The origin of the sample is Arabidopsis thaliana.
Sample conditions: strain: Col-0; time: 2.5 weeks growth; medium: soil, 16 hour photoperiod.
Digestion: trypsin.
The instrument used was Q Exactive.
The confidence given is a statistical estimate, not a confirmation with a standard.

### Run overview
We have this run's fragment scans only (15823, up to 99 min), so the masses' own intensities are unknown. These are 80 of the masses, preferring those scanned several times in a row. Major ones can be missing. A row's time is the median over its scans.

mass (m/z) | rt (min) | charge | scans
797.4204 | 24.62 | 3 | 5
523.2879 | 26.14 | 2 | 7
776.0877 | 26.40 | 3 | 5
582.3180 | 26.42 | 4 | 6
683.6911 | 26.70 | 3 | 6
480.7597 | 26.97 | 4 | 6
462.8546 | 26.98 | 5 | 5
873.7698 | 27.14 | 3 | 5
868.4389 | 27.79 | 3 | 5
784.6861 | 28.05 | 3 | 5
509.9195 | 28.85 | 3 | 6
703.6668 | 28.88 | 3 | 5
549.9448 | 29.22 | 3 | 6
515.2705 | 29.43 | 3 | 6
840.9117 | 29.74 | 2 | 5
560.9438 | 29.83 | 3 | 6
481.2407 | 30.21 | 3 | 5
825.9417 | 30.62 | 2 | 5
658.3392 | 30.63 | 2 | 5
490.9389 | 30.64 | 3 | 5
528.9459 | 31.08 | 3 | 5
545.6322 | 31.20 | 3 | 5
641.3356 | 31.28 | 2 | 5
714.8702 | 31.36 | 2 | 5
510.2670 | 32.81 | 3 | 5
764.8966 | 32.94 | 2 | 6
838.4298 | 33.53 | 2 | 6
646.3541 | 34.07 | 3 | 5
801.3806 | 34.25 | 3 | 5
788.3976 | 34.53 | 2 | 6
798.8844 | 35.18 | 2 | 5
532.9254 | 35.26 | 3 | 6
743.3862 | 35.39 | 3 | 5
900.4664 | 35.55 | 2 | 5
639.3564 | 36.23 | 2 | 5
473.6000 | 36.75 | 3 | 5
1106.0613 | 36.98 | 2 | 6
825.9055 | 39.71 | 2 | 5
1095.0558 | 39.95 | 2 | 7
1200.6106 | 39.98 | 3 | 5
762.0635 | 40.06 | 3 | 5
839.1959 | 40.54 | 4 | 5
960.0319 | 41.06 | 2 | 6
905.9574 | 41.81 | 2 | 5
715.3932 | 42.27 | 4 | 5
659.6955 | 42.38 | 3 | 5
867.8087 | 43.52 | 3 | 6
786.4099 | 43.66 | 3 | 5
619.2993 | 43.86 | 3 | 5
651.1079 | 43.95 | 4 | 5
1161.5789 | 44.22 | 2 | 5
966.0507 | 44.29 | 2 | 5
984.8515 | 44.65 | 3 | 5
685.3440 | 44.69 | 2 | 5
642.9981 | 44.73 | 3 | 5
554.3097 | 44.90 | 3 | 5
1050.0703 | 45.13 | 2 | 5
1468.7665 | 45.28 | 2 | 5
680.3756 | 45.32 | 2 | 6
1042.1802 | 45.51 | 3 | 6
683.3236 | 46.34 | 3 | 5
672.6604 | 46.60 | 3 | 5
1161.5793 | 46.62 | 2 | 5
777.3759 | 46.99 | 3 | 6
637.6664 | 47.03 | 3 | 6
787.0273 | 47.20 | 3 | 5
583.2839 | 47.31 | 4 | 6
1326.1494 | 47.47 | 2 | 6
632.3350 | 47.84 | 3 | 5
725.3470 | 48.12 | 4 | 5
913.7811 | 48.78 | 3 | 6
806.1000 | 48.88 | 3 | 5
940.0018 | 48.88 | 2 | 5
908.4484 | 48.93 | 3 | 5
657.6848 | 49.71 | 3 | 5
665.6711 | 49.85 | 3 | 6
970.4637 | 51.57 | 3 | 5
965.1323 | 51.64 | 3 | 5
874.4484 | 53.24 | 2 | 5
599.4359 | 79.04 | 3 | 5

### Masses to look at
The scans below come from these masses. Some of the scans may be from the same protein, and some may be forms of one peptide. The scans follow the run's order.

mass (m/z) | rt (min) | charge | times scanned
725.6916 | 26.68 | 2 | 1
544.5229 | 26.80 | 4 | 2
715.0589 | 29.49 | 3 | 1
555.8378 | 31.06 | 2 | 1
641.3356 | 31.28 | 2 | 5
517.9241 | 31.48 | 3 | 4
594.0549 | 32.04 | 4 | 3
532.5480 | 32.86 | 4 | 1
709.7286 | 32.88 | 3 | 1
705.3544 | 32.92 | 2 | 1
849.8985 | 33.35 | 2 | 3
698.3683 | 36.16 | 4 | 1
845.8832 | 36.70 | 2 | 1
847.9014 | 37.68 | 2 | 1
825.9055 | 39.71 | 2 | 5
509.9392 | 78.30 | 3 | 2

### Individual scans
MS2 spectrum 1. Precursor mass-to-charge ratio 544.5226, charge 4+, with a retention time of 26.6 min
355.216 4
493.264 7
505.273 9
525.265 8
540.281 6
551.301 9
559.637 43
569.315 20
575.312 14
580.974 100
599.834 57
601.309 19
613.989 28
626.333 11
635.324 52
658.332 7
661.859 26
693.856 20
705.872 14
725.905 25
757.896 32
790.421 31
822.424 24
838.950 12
Suggested sequence: DGVYPEKANPGREGVGLNM[+15.9949]R (0.90)
Source protein: Photosystem I reaction center subunit II-1, chloroplastic (psaD1, Q9S7H1) (or a close relative)
Fragment ions: y16³⁺ 580.974, y17³⁺ 635.324, y14²⁺ 757.896, y15-CH4SO²⁺ 790.421, y13-CH4SO²⁺ 661.859, y14-CH4SO²⁺ 725.905, y15²⁺ 822.424, y13²⁺ 693.856, y11-CH4SO²⁺ 569.315, y11²⁺ 601.309, y12-CH4SO²⁺ 626.333, y12²⁺ 658.332, int. PEKAN 540.281

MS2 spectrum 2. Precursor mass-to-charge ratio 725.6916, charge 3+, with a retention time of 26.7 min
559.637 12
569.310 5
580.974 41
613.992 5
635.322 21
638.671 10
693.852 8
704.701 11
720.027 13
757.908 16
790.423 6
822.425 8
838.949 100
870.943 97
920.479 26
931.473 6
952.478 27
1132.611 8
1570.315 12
The same neutral mass as scan 1, at another charge and at about the same time. Shared peaks include that scan's y13²⁺, y14²⁺, y15²⁺ and y17³⁺.
Suggested sequence: DGVYPEKANPGREGVGLNM[+15.9949]R (0.90)
Source protein: Photosystem I reaction center subunit II-1, chloroplastic (psaD1, Q9S7H1) (or a close relative)
Fragment ions: y16-CH4SO²⁺ 838.949, y16²⁺ 870.943, y17²⁺ 952.478, y17-CH4SO²⁺ 920.479, y17³⁺ 635.322, y14²⁺ 757.908, precursor-NH3³⁺ 720.027, y15²⁺ 822.425, y13²⁺ 693.852, y15-CH4SO²⁺ 790.423

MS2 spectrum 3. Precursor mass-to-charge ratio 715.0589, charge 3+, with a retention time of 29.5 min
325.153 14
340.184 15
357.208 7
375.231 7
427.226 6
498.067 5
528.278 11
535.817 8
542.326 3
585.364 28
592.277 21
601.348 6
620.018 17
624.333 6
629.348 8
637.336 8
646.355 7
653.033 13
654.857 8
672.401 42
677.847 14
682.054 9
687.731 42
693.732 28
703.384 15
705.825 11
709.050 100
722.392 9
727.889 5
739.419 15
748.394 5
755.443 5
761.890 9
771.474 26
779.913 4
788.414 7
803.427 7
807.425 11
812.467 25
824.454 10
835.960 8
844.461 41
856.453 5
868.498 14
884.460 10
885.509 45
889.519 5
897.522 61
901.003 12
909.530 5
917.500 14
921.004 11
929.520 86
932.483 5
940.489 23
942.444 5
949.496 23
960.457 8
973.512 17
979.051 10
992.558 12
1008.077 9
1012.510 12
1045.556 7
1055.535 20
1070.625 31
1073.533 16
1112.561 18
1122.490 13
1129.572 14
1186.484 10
Suggested sequence: EGVGLNM[+15.9949]RSIGKNVSPIEVK (0.99)
Source protein: Photosystem I reaction center subunit II-1, chloroplastic (psaD1, Q9S7H1) (or a close relative)
Fragment ions: precursor-H2O³⁺ 709.050, y17²⁺ 929.520, y17-CH4SO²⁺ 897.522, y8 885.509, y6 672.401, y15²⁺ 844.461, y10 1070.625, y5 585.364, y7 771.474, y15-CH4SO²⁺ 812.467, b18²⁺ 949.496, b18-H2O²⁺ 940.489, b10-H2O 1055.535, b11-H2O 1112.561, y17³⁺ 620.018, b10 1073.533, y8-NH3 868.498, b4-H2O 325.153, b13-H2O²⁺ 677.847, y16²⁺ 901.003, b10-H2O²⁺ 528.278, y17-NH3²⁺ 921.004, y18²⁺ 979.051, y10²⁺ 535.817, y15-NH3²⁺ 835.960, b9 960.457, y3-H2O 357.208, y3 375.231, a10 1045.556, b9-H2O 942.444, b14-NH3²⁺ 727.889, b15²⁺ 779.913

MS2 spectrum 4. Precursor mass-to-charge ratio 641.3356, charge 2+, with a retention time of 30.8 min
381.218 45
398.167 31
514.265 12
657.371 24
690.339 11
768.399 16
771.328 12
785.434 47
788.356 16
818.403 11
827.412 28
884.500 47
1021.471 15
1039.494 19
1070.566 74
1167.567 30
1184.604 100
Suggested sequence: PNGEVQYLHPK (0.99)
Source protein: Photosystem I reaction center subunit II-1, chloroplastic (psaD1, Q9S7H1) (or a close relative)
Fragment ions: y10 1184.604, y9 1070.566, y6 785.434, y7 884.500, b4 398.167, y10-NH3 1167.567, y5 657.371, y6-NH3 768.399, b7 788.356, b9-NH3 1021.471, b7-NH3 771.328

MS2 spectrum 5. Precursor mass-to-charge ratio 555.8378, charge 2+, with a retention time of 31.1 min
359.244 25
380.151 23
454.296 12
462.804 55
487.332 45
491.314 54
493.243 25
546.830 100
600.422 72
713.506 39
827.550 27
Suggested sequence: EGPNLLKLAR (0.99)
Source protein: Photosystem I reaction center subunit II-1, chloroplastic (psaD1, Q9S7H1) (or a close relative)
Fragment ions: precursor-H2O²⁺ 546.830, y5 600.422, y8²⁺ 462.804, y9²⁺ 491.314, y4 487.332, y6 713.506, y7 827.550, y3 359.244, b5-H2O 493.243, y8-NH3²⁺ 454.296

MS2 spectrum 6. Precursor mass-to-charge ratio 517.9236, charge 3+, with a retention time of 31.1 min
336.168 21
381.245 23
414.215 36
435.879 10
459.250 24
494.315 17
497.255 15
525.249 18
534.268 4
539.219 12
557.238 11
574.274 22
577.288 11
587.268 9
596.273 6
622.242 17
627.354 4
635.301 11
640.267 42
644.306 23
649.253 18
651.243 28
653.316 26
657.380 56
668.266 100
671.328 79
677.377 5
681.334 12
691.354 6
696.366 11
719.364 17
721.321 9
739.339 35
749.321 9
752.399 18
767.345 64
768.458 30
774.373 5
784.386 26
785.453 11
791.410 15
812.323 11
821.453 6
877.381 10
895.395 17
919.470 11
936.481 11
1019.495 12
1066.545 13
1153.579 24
Suggested sequence: VFPNGEVQYLHPK + an aluminium ion in place of three protons (+23.958 Da) (site open) (0.35)
Source protein: Photosystem I reaction center subunit II-1, chloroplastic (psaD1, Q9S7H1) (or a close relative), if the peptide is right
Fragment ions: b6 668.266, b7 767.345, y5 657.380, int. YLH 414.215, a7 739.339, b6-NH3 651.243, y11²⁺ 653.316, y11-H2O²⁺ 644.306, y4 494.315, b8 895.395, b5-H2O 497.255, y8-H2O 1019.495, y6 785.453, b8-H2O 877.381, y11³⁺ 435.879, b7-H2O 749.321, y10-NH3²⁺ 596.273

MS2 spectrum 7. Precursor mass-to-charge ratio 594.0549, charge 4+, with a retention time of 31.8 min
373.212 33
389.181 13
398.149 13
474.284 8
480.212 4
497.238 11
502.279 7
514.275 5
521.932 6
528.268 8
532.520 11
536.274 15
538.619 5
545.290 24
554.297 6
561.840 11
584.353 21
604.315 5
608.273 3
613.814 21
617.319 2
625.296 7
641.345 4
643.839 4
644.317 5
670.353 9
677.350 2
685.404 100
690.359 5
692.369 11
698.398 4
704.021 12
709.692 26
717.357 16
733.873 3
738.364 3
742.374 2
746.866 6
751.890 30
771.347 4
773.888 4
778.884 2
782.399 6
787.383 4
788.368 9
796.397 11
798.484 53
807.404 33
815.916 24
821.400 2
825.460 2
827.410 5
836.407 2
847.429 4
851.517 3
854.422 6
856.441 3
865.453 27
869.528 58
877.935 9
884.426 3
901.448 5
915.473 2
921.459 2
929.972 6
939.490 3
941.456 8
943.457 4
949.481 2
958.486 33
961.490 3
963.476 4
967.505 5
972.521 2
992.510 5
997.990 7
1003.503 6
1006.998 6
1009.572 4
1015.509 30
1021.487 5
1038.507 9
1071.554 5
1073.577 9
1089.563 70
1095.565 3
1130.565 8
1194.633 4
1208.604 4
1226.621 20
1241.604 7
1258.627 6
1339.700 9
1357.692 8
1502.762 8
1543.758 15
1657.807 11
Suggested sequence: VFPNGEVQYLHPK[+57.0215]DGVYPEK (0.75)
Source protein: Photosystem I reaction center subunit II-1, chloroplastic (psaD1, Q9S7H1) (or a close relative), if the peptide is right
Fragment ions: y9 1089.563, y7 807.404, y3 373.212, y16²⁺ 958.486, y17²⁺ 1015.509, y12²⁺ 751.890, y14²⁺ 865.453, y18³⁺ 709.692, y9²⁺ 545.290, y13²⁺ 815.916, y10²⁺ 613.814, y10 1226.621, int. PK[+57.0215]DGVY 717.357, y4 536.274, y18⁴⁺ 532.520, y6 692.369, int. PNGEV 497.238, y11²⁺ 670.353, y11 1339.700, y12 1502.762, b10-NH3 1130.565, int. PNGEVQ 625.296, y15²⁺ 929.972, b8-NH3 854.422, y17-NH3²⁺ 1006.998, int. PK[+57.0215]DGV 554.297, y8 992.510, y9-H2O 1071.554, b6 644.317, y10-H2O 1208.604, y14-H2O²⁺ 856.441, y15-NH3²⁺ 921.459, y17³⁺ 677.350, y16-H2O²⁺ 949.481

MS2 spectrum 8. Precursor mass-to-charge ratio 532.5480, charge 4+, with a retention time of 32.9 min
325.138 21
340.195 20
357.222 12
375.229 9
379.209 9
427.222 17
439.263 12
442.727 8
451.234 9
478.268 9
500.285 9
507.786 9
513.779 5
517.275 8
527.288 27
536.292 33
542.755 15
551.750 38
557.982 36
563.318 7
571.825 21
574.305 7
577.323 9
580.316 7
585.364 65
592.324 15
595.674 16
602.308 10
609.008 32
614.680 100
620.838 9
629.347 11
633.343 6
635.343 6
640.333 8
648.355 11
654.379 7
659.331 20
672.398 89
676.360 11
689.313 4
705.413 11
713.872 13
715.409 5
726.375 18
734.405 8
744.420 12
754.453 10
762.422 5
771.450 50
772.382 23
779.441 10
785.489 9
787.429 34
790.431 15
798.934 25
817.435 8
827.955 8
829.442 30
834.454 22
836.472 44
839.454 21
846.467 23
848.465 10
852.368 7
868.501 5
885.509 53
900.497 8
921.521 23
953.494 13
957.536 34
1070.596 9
Against scan 3, the neutral mass is about 15.99 Da lighter. The peaks in common include that scan's y3, y5, y6 and y8. Moved by the same mass, divided by the ion's charge: scan 3's y15²⁺ to 836.472, y17²⁺ to 921.521, y17³⁺ to 614.680.
Suggested sequence: EGVGLNMRSIGKNVSPIEVK (0.90)
Source protein: Photosystem I reaction center subunit II-1, chloroplastic (psaD1, Q9S7H1) (or a close relative)
Fragment ions: y17³⁺ 614.680, y6 672.398, y5 585.364, y8 885.509, y15²⁺ 836.472, y15³⁺ 557.982, y17²⁺ 921.521, int. SPIE 427.222, y16³⁺ 595.674, y3-H2O 357.222, y13-NH3²⁺ 705.413, y7-NH3 754.453, y14²⁺ 779.441, y3 375.229, y19⁴⁺ 500.285, y15-NH3²⁺ 827.955, y6-H2O 654.379

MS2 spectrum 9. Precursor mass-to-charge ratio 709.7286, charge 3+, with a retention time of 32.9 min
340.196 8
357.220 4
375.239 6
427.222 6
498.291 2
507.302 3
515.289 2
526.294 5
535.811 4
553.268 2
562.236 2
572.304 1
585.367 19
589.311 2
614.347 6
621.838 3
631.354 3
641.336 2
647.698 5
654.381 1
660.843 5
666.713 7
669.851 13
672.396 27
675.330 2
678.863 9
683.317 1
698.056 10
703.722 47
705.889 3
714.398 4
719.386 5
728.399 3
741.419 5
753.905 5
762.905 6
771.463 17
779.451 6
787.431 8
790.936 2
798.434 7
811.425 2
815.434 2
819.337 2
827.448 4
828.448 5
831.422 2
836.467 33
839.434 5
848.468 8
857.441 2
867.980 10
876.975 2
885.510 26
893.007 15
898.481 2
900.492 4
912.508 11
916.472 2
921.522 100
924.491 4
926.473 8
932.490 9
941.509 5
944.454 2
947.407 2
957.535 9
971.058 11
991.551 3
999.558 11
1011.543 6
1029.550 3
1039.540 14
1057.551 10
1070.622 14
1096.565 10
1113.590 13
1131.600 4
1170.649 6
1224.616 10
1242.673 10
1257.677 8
The same neutral mass as scan 8, in a different charge state and at about the same time. Recurring here: that scan's y5, y6, y8, y14²⁺, y15²⁺ and y17²⁺.
Suggested sequence: EGVGLNMRSIGKNVSPIEVK (0.99)
Source protein: Photosystem I reaction center subunit II-1, chloroplastic (psaD1, Q9S7H1) (or a close relative)
Fragment ions: y17²⁺ 921.522, precursor-H2O³⁺ 703.722, y15²⁺ 836.467, y6 672.396, y8 885.510, y5 585.367, y7 771.463, y16²⁺ 893.007, b10-H2O 1039.540, y10 1070.622, b13-H2O²⁺ 669.851, y19²⁺ 999.558, y17-H2O²⁺ 912.508, y18²⁺ 971.058, b11-H2O 1096.565, b12 1242.673, b17-H2O²⁺ 867.980, b10 1057.551, b18-H2O²⁺ 932.490, b13²⁺ 678.863, b9-H2O 926.473, y19³⁺ 666.713, y14²⁺ 779.451, b15-H2O²⁺ 762.905, int. SPIE 427.222, b14-H2O²⁺ 719.386, b8-H2O 839.434, b18²⁺ 941.509, y15-H2O²⁺ 827.448, y3-H2O 357.220, y10²⁺ 535.811, a10 1029.550, b14²⁺ 728.399, y9²⁺ 507.302, b12²⁺ 621.838, b9 944.454, b6-NH3 553.268, y9-H2O²⁺ 498.291, a9 916.472, b16-H2O²⁺ 811.425, b17²⁺ 876.975, b8 857.441, b7-H2O 683.317, y6-H2O 654.381

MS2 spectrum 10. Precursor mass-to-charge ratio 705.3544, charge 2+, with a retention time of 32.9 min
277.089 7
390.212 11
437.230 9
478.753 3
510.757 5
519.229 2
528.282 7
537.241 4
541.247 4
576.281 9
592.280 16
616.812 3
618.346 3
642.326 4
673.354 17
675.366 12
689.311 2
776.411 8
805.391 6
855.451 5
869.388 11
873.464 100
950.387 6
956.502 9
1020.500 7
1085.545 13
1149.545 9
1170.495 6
Suggested sequence: IFEM[+15.9949]PTGGAAIMR (0.99)
Source protein: Photosystem I reaction center subunit II-1, chloroplastic (psaD1, Q9S7H1) (or a close relative)
Fragment ions: y9 873.464, precursor-CH4SO²⁺ 673.354, y11-CH4SO 1085.545, y7 675.366, y11 1149.545, y9²⁺ 437.230, y10-CH4SO 956.502, y8 776.411, y10 1020.500, int. EM[+15.9949] 277.089, y9-H2O 855.451, y10²⁺ 510.757, b4 537.241, y10-CH4SO²⁺ 478.753, y6 618.346, b4-H2O 519.229

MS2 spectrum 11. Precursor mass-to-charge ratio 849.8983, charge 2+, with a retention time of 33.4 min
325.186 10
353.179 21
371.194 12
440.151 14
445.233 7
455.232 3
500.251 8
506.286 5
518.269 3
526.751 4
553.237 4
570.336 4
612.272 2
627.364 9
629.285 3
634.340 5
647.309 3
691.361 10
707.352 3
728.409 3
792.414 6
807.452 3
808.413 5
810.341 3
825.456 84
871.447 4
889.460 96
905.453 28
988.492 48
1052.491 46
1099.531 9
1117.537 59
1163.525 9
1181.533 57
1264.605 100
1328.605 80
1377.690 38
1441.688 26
Suggested sequence: EQIFEM[+31.9898]PTGGAAIM[+15.9949]R (0.90)
Source protein: Photosystem I reaction center subunit II-1, chloroplastic (psaD1, Q9S7H1) (or a close relative)
Fragment ions: y12-CH4SO 1264.605, y9 889.460, y12 1328.605, y11-CH4SO 1117.537, y11 1181.533, y10-CH4SO 988.492, y10 1052.491, y13-CH4SO 1377.690, y13 1441.688, b3-H2O 353.179, int. FEM[+31.9898] 440.151, b3 371.194, y7 691.361, y11-H2O 1163.525, y7-CH4SO 627.364, b4-H2O 500.251, y9²⁺ 445.233, y8 792.414, y6 634.340, y4 506.286, y9-H2O 871.447, y10²⁺ 526.751, int. IFEM[+31.9898] 553.237, y6-CH4SO 570.336, b5 647.309, y8-CH4SO 728.409, b4 518.269, b6 810.341

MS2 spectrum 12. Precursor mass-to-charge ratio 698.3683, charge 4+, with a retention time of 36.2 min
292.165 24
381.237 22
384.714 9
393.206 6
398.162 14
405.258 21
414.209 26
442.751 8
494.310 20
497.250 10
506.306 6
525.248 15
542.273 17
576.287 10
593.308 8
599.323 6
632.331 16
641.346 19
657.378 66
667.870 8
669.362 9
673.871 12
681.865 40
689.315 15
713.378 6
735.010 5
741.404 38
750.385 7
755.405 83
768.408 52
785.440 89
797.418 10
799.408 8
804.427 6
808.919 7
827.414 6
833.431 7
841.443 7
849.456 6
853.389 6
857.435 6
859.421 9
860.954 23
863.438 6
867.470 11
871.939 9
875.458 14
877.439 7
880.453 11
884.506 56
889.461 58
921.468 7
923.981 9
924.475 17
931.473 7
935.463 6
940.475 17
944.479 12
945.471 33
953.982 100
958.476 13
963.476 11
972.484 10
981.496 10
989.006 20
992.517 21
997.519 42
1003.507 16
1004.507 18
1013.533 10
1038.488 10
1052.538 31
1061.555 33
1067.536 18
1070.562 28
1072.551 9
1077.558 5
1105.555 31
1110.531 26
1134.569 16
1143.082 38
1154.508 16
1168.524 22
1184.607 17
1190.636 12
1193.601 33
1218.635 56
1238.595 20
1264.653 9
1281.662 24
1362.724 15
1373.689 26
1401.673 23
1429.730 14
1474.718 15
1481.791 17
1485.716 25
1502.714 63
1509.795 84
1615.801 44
Against scan 4, the neutral mass is about 1508.79 Da heavier. Shared peaks include scan 4's y5, y6, y7, y9 and y10.
Suggested sequence: YKITYQFYRVFPNGEVQYLHPK (0.99)
Source protein: Photosystem I reaction center subunit II-1, chloroplastic (psaD1, Q9S7H1) (or a close relative)
Fragment ions: b15²⁺ 953.982, y6 785.440, b11 1509.795, b11²⁺ 755.405, y5 657.378, b14²⁺ 889.461, y7 884.506, y6-NH3 768.408, y16²⁺ 997.519, b10²⁺ 681.865, y18²⁺ 1143.082, y19²⁺ 1193.601, b15-NH3²⁺ 945.471, y17²⁺ 1061.555, y9-H2O 1052.538, y9 1070.562, b2 292.165, y11 1281.662, b13²⁺ 860.954, y16-NH3²⁺ 989.006, y4 494.310, b17²⁺ 1067.536, int. QYLH 542.273, y10 1184.607, a11 1481.791, y15²⁺ M+1 924.475, b9²⁺ 632.331, y18-NH3²⁺ 1134.569, b16²⁺ 1003.507, b10 1362.724, b7 944.479, y7-NH3 867.470, b14-H2O²⁺ 880.453, y8 1013.533, b6 797.418, y15²⁺ 923.981, b5 669.362, y11-NH3 1264.653, y7²⁺ 442.751, b14³⁺ 593.308, y14-H2O²⁺ 833.431, b4 506.306

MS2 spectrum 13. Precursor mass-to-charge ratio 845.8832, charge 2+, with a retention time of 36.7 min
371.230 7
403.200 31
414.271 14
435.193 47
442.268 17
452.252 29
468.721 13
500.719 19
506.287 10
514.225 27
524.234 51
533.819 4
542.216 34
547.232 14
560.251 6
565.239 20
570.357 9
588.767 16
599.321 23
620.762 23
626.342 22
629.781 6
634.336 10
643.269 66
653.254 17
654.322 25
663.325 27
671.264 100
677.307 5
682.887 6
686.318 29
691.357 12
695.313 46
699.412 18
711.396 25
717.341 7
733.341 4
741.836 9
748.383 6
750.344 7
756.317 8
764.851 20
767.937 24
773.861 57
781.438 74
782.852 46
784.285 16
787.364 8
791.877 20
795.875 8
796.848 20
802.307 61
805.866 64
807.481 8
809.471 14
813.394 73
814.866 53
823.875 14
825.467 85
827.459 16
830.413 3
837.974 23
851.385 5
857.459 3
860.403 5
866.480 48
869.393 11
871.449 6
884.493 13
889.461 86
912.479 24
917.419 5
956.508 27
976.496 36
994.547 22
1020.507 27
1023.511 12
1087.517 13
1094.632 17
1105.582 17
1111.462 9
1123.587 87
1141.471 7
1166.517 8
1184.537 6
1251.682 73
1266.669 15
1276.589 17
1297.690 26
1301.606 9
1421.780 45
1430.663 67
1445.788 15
Suggested sequence: EQIFEMPTGGAAIM[+15.9949]R plus an aluminium ion in place of three protons (+23.958 Da), site not determined (0.40)
Source protein: Photosystem I reaction center subunit II-1, chloroplastic (psaD1, Q9S7H1) (or a close relative), if the peptide is right
Fragment ions: b5 671.264, y9 889.461, a5 643.269, b6 802.307, b4 542.216, y10 1020.507, a4 514.225, b5-H2O 653.254, b6-H2O 784.285, y7 691.357, y6 634.336, y9-H2O 871.449

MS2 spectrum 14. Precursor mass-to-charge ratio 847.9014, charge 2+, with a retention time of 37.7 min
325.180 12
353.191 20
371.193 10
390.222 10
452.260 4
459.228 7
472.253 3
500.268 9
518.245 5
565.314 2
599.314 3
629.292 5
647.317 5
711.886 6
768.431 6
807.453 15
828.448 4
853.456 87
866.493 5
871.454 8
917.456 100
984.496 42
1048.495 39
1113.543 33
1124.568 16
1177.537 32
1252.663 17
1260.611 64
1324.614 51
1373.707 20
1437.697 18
Suggested sequence: EQIFEMPT[+27.9949]GGAAIM[+15.9949]R (0.30)
Source protein: Photosystem I reaction center subunit II-1, chloroplastic (psaD1, Q9S7H1) (or a close relative), if the peptide is right
Fragment ions: y9 917.456, y9-CH4SO 853.456, y12-CH4SO 1260.611, y12 1324.614, y10-CH4SO 984.496, y10 1048.495, y11-CH4SO 1113.543, y11 1177.537, y13 1437.697, b3 371.193, y9²⁺ 459.228, b5-H2O 629.292

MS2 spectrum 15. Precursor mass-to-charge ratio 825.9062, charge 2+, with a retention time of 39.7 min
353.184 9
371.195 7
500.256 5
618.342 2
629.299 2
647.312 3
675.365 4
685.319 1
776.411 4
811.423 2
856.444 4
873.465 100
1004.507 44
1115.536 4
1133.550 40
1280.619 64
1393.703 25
Compared with scan 11, this peptide measures about 47.98 Da lighter. Recurring here: that scan's b3 and b5. Shifted by that mass: that scan's y10 to 1004.507, y11 to 1133.550, y12 to 1280.619, y13 to 1393.703.
Suggested sequence: EQIFEMPTGGAAIMR (0.99)
Source protein: Photosystem I reaction center subunit II-1, chloroplastic (psaD1, Q9S7H1) (or a close relative)
Fragment ions: y9 873.465, y12 1280.619, y10 1004.507, y11 1133.550, y13 1393.703, b3-H2O 353.184, b3 371.195, b4-H2O 500.256, y8 776.411, y7 675.365, y11-H2O 1115.536, y9-NH3 856.444, b5 647.312, b5-H2O 629.299, y6 618.342

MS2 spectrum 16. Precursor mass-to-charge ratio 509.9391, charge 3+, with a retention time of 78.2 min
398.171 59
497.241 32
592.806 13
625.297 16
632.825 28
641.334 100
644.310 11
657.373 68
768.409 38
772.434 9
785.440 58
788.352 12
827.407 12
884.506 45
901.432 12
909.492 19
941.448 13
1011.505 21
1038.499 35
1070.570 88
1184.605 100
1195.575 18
Relative to scan 4, the neutral mass is about 246.14 Da heavier. The peaks in common include that scan's y5, y6, y7, y9 and y10. Moved by the same mass: that scan's b4 to 644.310 (b6 here).
Suggested sequence: VFPNGEVQYLHPK (0.99)
Source protein: Photosystem I reaction center subunit II-1, chloroplastic (psaD1, Q9S7H1) (or a close relative)
Fragment ions: y11²⁺ 641.334, y10 1184.605, y9 1070.570, y5 657.373, int. PNGE 398.171, y6 785.440, y7 884.506, y6-NH3 768.409, b5-H2O 497.241, y11-NH3²⁺ 632.825, int. PNGEVQ 625.297, y10²⁺ 592.806, b6 644.310

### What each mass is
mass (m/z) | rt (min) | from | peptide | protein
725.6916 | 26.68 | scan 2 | DGVYPEKANPGREGVGLNM[+15.9949]R | psaD1 (or a close relative)
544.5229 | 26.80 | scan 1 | DGVYPEKANPGREGVGLNM[+15.9949]R | psaD1 (or a close relative)
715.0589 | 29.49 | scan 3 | EGVGLNM[+15.9949]RSIGKNVSPIEVK | psaD1 (or a close relative)
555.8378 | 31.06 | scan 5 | EGPNLLKLAR | psaD1 (or a close relative)
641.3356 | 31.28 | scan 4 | PNGEVQYLHPK | psaD1 (or a close relative)
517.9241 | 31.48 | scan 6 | VFPNGEVQYLHPK, carrying an aluminium ion in place of three protons (+23.958 Da) at an undetermined site (only a guess) | psaD1 (or a close relative), if the peptide is right
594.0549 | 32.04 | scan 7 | VFPNGEVQYLHPK[+57.0215]DGVYPEK (uncertain) | psaD1 (or a close relative), if the peptide is right
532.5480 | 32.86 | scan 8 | EGVGLNMRSIGKNVSPIEVK | psaD1 (or a close relative)
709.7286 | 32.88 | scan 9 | EGVGLNMRSIGKNVSPIEVK | psaD1 (or a close relative)
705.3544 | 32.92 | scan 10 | IFEM[+15.9949]PTGGAAIMR | psaD1 (or a close relative)
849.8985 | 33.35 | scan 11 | EQIFEM[+31.9898]PTGGAAIM[+15.9949]R | psaD1 (or a close relative)
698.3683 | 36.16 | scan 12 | YKITYQFYRVFPNGEVQYLHPK | psaD1 (or a close relative)
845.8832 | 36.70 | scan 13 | EQIFEMPTGGAAIM[+15.9949]R with an aluminium ion in place of three protons (+23.958 Da) (unlocalised) (only a guess) | psaD1 (or a close relative), if the peptide is right
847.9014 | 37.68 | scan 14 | EQIFEMPT[+27.9949]GGAAIM[+15.9949]R (only a guess) | psaD1 (or a close relative), if the peptide is right
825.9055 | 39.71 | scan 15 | EQIFEMPTGGAAIMR | psaD1 (or a close relative)
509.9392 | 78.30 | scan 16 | VFPNGEVQYLHPK | psaD1 (or a close relative)

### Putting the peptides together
- Scans 1, 2, 3, 4, 5, 8, 9, 10, 11, 12, 15 and 16: 8 peptides of Photosystem I reaction center subunit II-1, chloroplastic (psaD1, Q9S7H1). These scans cover residues 107-131 and 146-199 of its 208 residues. Each could also come from a close relative. Scans 6, 7, 13 and 14 may belong here too.